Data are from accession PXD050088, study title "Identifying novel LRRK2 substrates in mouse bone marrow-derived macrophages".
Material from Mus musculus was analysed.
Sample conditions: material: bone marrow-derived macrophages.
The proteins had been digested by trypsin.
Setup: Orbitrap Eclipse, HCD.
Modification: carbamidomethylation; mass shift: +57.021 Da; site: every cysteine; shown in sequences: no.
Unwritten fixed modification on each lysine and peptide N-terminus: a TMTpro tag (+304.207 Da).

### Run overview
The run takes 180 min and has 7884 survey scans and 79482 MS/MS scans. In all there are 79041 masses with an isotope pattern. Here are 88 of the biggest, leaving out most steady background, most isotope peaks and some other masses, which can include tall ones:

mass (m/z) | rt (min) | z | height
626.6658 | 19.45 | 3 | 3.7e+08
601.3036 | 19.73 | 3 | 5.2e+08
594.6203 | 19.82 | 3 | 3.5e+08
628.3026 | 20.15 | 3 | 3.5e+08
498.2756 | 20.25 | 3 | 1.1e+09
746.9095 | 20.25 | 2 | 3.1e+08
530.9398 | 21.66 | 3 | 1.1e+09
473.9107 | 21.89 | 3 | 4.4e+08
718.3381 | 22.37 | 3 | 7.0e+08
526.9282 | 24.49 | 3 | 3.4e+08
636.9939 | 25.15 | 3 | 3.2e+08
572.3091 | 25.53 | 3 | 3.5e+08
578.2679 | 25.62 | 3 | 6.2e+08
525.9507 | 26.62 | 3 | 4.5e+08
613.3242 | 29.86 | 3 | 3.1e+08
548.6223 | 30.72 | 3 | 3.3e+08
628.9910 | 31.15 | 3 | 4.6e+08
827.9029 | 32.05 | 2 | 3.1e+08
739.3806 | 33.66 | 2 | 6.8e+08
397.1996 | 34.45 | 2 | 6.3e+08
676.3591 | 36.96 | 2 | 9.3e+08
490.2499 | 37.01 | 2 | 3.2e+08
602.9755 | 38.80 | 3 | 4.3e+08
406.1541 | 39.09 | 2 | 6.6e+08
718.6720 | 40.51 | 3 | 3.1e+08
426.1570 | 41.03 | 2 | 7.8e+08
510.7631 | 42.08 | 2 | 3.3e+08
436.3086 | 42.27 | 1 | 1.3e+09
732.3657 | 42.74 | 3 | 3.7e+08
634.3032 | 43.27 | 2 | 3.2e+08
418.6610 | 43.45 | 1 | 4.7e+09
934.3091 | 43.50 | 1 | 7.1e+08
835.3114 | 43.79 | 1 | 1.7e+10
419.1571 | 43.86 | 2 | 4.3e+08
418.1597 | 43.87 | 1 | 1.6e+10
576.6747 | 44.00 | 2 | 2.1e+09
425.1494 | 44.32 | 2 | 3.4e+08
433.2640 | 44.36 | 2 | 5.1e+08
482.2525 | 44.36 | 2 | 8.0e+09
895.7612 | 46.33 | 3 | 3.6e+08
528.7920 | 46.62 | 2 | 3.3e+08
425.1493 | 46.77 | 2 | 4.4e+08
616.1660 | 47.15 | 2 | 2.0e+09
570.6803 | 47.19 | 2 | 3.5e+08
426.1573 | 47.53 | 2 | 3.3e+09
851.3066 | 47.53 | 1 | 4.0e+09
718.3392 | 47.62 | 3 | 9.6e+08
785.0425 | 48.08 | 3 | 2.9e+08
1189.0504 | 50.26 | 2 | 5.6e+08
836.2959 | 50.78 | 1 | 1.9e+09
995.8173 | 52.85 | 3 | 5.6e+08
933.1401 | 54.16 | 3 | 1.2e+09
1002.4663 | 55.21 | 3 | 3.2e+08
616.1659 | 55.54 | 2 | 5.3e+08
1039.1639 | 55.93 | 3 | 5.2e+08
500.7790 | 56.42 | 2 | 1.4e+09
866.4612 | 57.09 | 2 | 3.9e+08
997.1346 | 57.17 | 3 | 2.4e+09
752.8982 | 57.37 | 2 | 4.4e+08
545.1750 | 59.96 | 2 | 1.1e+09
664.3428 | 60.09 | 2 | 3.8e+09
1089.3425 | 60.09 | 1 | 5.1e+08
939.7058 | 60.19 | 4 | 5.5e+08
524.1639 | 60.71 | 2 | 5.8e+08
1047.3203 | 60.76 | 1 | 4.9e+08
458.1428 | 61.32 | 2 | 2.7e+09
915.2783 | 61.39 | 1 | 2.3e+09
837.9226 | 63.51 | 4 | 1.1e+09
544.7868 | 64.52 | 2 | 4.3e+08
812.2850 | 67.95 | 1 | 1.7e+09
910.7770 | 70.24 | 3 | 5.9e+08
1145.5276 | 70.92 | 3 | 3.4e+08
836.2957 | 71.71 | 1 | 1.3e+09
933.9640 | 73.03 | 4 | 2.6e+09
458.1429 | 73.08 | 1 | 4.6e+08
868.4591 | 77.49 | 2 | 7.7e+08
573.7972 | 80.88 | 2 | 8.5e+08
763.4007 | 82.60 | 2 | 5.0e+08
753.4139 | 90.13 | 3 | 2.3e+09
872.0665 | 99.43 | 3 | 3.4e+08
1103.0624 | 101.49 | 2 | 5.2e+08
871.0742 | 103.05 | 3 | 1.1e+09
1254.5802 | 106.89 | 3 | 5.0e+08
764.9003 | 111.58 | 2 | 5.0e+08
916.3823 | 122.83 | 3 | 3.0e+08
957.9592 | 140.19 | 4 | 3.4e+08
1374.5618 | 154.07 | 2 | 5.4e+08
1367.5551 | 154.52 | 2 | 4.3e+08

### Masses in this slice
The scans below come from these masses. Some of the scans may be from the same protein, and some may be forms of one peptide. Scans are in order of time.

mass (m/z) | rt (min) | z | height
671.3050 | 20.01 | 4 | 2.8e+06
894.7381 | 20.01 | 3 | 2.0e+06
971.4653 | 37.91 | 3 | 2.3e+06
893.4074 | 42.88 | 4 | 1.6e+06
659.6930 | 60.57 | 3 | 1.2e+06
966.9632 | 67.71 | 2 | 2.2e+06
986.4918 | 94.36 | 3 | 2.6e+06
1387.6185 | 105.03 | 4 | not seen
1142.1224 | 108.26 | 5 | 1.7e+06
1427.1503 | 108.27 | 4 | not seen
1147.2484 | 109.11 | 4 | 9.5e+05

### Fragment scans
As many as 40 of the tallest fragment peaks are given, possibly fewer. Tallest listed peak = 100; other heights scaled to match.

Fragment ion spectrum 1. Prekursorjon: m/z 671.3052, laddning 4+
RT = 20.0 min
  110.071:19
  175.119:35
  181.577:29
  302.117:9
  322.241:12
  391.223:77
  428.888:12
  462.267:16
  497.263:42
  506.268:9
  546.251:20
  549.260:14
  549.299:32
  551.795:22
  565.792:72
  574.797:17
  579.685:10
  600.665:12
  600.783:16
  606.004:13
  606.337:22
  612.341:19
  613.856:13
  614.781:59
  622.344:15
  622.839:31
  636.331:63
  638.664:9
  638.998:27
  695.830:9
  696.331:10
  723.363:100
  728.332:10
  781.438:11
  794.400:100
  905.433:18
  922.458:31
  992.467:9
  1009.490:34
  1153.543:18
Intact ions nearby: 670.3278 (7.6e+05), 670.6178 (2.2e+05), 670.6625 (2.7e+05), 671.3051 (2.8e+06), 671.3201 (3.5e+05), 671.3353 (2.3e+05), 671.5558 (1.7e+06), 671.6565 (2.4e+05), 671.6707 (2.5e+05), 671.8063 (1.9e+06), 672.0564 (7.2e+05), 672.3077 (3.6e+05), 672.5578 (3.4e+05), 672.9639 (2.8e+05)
Top hit: NRHS[+79.9663]PDHPGM[+15.9949]GSSQASSSSSLR (confidence 98%)
Peaks accounted for: 110.071: Imm-H, 175.119: y1, 302.117: int PGM[+15.9949], 391.223: b4-H3PO4++, 462.267: y4, 497.263: b6-H3PO4++, 546.251: b6++, 549.299: y5, 565.792: b7-H3PO4++, 614.781: b7++, 636.331: y6, 723.363: y7, 781.438: b4-H3PO4, 794.400: y8, 905.433: y9-NH3, 922.458: y9, 992.467: y10-NH3, 1009.490: y10, 1153.543: y12

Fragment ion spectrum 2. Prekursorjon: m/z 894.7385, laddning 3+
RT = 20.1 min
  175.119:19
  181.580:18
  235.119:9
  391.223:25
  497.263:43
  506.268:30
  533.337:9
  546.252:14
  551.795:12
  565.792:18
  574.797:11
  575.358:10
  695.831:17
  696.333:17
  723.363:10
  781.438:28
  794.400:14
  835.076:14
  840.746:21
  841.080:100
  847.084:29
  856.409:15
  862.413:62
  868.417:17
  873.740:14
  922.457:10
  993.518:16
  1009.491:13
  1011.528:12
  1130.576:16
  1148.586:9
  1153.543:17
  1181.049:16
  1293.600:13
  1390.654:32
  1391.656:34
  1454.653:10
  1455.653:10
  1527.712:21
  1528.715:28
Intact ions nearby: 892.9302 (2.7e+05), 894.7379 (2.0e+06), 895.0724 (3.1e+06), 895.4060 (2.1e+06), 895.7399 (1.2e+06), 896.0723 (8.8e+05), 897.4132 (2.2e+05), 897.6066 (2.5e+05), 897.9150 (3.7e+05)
The same neutral mass as scan 1, at another charge and at about the same time. Recurring here: scan 1's b6++, y1, y7, y8, y9, y10 and y12.
Top hit: NRHS[+79.9663]PDHPGM[+15.9949]GSSQASSSSSLR (confidence 90%)
Peaks accounted for: 175.119: y1, 391.223: b4-H3PO4++, 497.263: b6-H3PO4++, 546.252: b6++, 565.792: b7-H3PO4++, 575.358: b2, 723.363: y7, 781.438: b4-H3PO4, 794.400: y8, 922.457: y9, 993.518: b6-H3PO4, 1009.491: y10, 1130.576: b7-H3PO4, 1153.543: y12, 1293.600: y14-CH4SO, 1390.654: y15-CH4SO, 1391.656: y15-CH4SO iso1, 1454.653: y15, 1455.653: y15 iso1, 1527.712: y16-CH4SO, 1528.715: y16-CH4SO iso1

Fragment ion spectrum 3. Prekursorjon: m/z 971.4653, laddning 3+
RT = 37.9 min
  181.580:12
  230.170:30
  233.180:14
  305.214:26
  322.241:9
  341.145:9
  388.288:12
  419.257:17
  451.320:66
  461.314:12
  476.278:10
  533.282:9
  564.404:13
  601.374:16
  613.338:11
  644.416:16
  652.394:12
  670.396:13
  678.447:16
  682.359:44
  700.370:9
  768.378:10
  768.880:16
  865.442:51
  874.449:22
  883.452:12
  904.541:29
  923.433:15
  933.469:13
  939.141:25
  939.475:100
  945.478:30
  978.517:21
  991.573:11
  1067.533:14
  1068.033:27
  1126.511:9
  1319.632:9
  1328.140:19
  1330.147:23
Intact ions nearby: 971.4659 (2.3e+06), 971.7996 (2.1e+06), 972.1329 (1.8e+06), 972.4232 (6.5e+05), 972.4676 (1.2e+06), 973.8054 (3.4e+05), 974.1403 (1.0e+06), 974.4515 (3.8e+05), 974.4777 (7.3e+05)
Top hit: NGHSPERPTAS[+79.9663]DCQSPENIK (confidence 50%); else NGHSPERPT[+79.9663]ASDCQSPENIK (confidence 25%); else NGHS[+79.9663]PERPTASDCQSPENIK (confidence 25%)
Fragments explained for the leading candidate: 305.214: tag ion, 341.145: int PEN, 419.257: b1, 451.320: y1, 476.278: b2, 564.404: y2, 613.338: b3, 678.447: y3, 682.359: b4-H2O, 700.370: b4, 768.378: b12-H3PO4++, 768.880: b12-H3PO4++ iso1, 904.541: y5, 991.573: y6

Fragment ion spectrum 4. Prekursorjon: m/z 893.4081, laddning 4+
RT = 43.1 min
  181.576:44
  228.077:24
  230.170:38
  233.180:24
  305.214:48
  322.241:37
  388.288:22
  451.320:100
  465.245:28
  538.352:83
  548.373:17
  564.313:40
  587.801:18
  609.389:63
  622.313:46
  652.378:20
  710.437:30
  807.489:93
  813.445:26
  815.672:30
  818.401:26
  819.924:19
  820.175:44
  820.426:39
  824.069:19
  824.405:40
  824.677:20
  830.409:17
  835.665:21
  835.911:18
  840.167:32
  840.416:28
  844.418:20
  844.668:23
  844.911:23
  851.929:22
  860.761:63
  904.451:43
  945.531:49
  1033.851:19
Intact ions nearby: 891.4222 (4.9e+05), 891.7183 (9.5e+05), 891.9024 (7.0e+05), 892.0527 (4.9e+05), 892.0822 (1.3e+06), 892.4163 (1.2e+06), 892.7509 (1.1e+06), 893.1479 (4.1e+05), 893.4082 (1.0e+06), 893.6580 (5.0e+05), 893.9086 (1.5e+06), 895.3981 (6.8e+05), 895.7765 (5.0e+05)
Top hit: CVPQDNRS[+79.9663]PHRS[+79.9663]PVQSAESS[+79.9663]PTASK (confidence 40%); else CVPQDNRS[+79.9663]PHRSPVQSAES[+79.9663]S[+79.9663]PTASK (confidence 10%); else CVPQDNRS[+79.9663]PHRSPVQS[+79.9663]AESS[+79.9663]PTASK (confidence 10%); else CVPQDNRS[+79.9663]PHRS[+79.9663]PVQS[+79.9663]AESSPTASK (confidence 10%)
Fragments explained for the leading candidate: 305.214: tag ion, 451.320: y1, 465.245: b1, 538.352: y2, 564.313: b2, 587.801: b7++, 609.389: y3, 622.313: b8-H3PO4++, 710.437: y4, 807.489: y5, 904.451: b5

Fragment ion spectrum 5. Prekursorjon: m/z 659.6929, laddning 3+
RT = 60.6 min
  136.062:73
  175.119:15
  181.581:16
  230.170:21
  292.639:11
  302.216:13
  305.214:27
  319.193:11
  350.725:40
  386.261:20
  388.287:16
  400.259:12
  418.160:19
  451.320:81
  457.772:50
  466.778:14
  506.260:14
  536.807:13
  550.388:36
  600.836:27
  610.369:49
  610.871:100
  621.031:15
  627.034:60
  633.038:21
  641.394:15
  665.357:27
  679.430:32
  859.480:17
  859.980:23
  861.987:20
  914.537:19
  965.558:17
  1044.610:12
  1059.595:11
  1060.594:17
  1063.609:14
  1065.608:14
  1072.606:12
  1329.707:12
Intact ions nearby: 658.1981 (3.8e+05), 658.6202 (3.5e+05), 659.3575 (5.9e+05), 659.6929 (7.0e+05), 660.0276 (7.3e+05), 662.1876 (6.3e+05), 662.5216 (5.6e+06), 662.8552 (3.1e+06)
Top hit: RGLS[+79.9663]VDSAQEVK (confidence 99%)
Peaks accounted for: 305.214: tag ion, 350.725: b4-H3PO4++, 400.259: b5-H3PO4++, 451.320: y1, 457.772: b6-H3PO4++, 506.260: y11+++, 536.807: b8-H3PO4++, 550.388: y2, 600.836: b9-H3PO4++, 627.034: parent-H3PO4+++, 665.357: b10-H3PO4++, 679.430: y3, 914.537: b6-H3PO4, 965.558: y6, 1072.606: b8-H3PO4, 1329.707: b10-H3PO4

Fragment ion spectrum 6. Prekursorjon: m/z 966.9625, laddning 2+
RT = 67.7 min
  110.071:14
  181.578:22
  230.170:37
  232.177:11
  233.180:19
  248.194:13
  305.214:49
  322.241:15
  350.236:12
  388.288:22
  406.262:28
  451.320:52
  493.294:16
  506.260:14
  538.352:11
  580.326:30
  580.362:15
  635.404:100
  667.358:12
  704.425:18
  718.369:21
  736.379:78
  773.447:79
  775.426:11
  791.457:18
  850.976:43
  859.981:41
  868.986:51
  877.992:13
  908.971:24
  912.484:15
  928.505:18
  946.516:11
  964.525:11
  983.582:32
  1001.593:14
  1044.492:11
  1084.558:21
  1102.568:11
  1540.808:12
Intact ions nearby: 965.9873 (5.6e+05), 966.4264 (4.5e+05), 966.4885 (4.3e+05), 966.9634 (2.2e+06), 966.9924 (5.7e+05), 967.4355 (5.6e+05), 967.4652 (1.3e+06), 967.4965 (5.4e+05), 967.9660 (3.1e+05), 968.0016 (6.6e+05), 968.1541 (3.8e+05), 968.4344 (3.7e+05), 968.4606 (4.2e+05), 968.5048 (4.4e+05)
Top hit: TSSSS[+79.9663]PLSS[+79.9663]PSK (confidence 95%)
Peaks accounted for: 305.214: tag ion, 406.262: b1, 451.320: y1, 493.294: b2, 538.352: y2, 580.326: b3, 635.404: y3, 667.358: b4, 704.425: y4-H3PO4, 736.379: b5-H3PO4, 791.457: y5-H3PO4, 946.516: b7-H3PO4, 1001.593: y7-H3PO4, 1044.492: b7

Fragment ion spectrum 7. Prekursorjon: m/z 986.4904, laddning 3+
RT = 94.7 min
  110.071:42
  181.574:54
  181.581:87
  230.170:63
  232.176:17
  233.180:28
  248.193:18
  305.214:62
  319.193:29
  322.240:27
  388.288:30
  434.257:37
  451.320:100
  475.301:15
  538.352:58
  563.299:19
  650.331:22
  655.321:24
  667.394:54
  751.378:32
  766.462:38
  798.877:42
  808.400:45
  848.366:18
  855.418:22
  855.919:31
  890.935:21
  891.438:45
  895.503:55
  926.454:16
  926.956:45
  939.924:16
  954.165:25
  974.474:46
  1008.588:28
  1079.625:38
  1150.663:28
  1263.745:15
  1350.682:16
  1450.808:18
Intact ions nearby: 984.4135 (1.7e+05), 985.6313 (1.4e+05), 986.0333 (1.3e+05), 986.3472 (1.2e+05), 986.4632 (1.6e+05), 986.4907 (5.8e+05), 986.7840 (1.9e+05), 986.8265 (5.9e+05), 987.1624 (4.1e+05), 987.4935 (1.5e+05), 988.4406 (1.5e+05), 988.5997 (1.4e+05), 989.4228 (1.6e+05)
Top hit: EESTGPS[+79.9663]PTHTGELAAIEVESK (confidence 90%); else EESTGPSPT[+79.9663]HTGELAAIEVESK (confidence 10%)
Fragments explained for the leading candidate: 110.071: Imm-H, 305.214: tag ion, 434.257: b1, 451.320: y1, 538.352: y2, 563.299: b2, 650.331: b3, 655.321: b10-H3PO4++, 667.394: y3, 751.378: b4, 766.462: y4, 798.877: b13-H3PO4++, 808.400: b5, 855.418: b14-H3PO4++, 855.919: b14-H3PO4++ iso1, 890.935: b15-H3PO4++, 895.503: y5, 926.454: b16-H3PO4++, 939.924: b15++, 974.474: b7-H3PO4, 1008.588: y6, 1079.625: y7, 1150.663: y8, 1263.745: y9

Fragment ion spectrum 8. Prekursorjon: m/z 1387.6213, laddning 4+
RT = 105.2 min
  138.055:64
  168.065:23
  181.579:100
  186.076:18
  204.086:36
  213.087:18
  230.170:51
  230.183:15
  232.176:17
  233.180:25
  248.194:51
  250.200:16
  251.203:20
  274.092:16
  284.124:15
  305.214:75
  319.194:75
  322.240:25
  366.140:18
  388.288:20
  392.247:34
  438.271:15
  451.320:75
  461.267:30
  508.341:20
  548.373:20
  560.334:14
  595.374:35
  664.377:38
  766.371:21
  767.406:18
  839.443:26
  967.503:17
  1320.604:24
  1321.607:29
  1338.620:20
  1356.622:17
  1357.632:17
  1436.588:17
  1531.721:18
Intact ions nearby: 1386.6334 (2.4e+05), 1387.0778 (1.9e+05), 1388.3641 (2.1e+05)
Top hit: no reliable match

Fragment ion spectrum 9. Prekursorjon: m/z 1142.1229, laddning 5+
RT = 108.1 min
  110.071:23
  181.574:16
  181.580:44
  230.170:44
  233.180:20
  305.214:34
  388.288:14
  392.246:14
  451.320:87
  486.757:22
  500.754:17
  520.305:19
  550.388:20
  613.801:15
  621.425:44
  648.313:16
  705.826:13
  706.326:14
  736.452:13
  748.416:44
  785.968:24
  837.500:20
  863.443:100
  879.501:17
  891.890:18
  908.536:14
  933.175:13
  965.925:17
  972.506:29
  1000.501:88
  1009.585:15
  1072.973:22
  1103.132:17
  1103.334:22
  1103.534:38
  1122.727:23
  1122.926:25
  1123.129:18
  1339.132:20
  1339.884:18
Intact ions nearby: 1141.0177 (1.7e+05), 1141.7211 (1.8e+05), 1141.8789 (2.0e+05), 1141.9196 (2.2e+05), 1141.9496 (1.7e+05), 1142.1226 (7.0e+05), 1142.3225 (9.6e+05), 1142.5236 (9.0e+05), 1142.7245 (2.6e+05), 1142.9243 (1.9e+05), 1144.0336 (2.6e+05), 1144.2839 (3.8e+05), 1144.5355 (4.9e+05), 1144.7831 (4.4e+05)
Top hit: SQLDDHPES[+79.9663]DEENFVDVGDDS[+79.9663]DDEKFTDADKETATDAVK isolated at M+1 (confidence 55%); else SQLDDHPES[+79.9663]DEENFVDVGDDSDDEKFT[+79.9663]DADKETATDAVK isolated at M+1 (confidence 30%)
Fragments explained for the leading candidate: 110.071: Imm-H, 305.214: tag ion, 392.246: b1, 451.320: y1, 500.754: b6++, 520.305: b2, 550.388: y2, 613.801: b8++, 621.425: y3, 648.313: b9-H3PO4++, 705.826: b10-H3PO4++, 706.326: b10-H3PO4++ iso1, 736.452: y4, 748.416: b4, 785.968: y9++, 837.500: y5, 863.443: b5, 891.890: b13-H3PO4++, 908.536: y6, 972.506: a6, 1000.501: b6, 1009.585: y7, 1103.534: y21+++

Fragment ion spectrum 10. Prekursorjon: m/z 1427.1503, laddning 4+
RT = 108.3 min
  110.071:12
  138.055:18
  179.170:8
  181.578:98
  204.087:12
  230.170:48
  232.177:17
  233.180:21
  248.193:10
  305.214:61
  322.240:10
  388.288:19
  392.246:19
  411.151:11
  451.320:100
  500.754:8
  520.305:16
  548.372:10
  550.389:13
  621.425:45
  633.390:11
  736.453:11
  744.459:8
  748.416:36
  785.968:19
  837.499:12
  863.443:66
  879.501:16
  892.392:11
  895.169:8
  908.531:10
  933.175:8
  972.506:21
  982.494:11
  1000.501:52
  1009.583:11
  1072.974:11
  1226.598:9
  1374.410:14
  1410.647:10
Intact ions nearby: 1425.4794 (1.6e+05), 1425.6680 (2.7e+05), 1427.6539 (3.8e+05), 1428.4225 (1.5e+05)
Top hit: SQLDDHPES[+79.9663]DEENFVDVGDDS[+79.9663]DDEKFTDADKETATDAVK (confidence 50%); else SQLDDHPES[+79.9663]DEENFVDVGDDSDDEKFT[+79.9663]DADKETATDAVK (confidence 25%); else SQLDDHPESDEENFVDVGDDS[+79.9663]DDEKFT[+79.9663]DADKETATDAVK (confidence 10%)
Fragments explained for the leading candidate: 110.071: Imm-H, 305.214: tag ion, 392.246: b1, 451.320: y1, 500.754: b6++, 520.305: b2, 550.389: y2, 621.425: y3, 633.390: b3, 736.453: y4, 748.416: b4, 785.968: y9++, 837.499: y5, 863.443: b5, 908.531: y6, 972.506: a6, 982.494: b6-H2O, 1000.501: b6, 1009.583: y7, 1226.598: b8, 1410.647: b10-H3PO4

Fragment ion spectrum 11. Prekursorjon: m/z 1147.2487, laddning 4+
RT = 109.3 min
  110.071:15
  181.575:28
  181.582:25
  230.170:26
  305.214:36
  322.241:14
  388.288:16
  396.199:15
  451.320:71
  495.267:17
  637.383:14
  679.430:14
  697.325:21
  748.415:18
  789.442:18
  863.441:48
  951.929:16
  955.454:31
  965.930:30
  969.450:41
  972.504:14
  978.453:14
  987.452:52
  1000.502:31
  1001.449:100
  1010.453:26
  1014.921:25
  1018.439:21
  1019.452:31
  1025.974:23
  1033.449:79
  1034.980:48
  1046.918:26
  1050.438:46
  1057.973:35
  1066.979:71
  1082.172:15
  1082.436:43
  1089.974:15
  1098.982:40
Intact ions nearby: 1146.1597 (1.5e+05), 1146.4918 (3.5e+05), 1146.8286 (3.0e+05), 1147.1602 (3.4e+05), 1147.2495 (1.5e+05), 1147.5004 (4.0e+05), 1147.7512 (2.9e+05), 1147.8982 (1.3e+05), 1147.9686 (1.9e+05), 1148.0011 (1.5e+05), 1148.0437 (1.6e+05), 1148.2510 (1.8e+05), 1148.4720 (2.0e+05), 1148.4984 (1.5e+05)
Top hit: SQLDDHPES[+79.9663]DEENFVDVGDDSDDEKFT[+79.9663]DADK (confidence 25%); else SQLDDHPES[+79.9663]DEENFVDVGDDS[+79.9663]DDEKFTDADK (confidence 25%); else SQLDDHPESDEENFVDVGDDS[+79.9663]DDEKFT[+79.9663]DADK (confidence 10%)
Fragments explained for the leading candidate: 110.071: Imm-H, 305.214: tag ion, 451.320: y1, 637.383: y3, 748.415: b4, 863.441: b5, 972.504: a6, 1000.502: b6

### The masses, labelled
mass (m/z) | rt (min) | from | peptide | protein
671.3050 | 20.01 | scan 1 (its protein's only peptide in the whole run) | NRHS[+79.9663]PDHPGM[+15.9949]GSSQASSSSSLR | Med19 (rests on one peptide)
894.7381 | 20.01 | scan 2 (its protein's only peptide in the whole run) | NRHS[+79.9663]PDHPGM[+15.9949]GSSQASSSSSLR | Med19 (rests on one peptide)
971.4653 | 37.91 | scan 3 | NGHSPERPTAS[+79.9663]DCQSPENIK (site uncertain) | Golga2
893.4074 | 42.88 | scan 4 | CVPQDNRS[+79.9663]PHRS[+79.9663]PVQSAESS[+79.9663]PTASK (only a guess) | Tex2, if the peptide is right
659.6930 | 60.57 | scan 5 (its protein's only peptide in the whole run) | RGLS[+79.9663]VDSAQEVK | Trrap (rests on one peptide)
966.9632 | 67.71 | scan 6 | TSSSS[+79.9663]PLSS[+79.9663]PSK | Tex2
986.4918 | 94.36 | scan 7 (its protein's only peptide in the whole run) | EESTGPS[+79.9663]PTHTGELAAIEVESK (site uncertain) | Snx15 (rests on one peptide)
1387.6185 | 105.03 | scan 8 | no label | -
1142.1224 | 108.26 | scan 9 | SQLDDHPES[+79.9663]DEENFVDVGDDS[+79.9663]DDEKFTDADKETATDAVK isolated at M+1 (site uncertain) | Cebpz
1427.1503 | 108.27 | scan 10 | SQLDDHPES[+79.9663]DEENFVDVGDDS[+79.9663]DDEKFTDADKETATDAVK (site uncertain) | Cebpz
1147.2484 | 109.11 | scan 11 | SQLDDHPES[+79.9663]DEENFVDVGDDSDDEKFT[+79.9663]DADK (only a guess) | Cebpz, if the peptide is right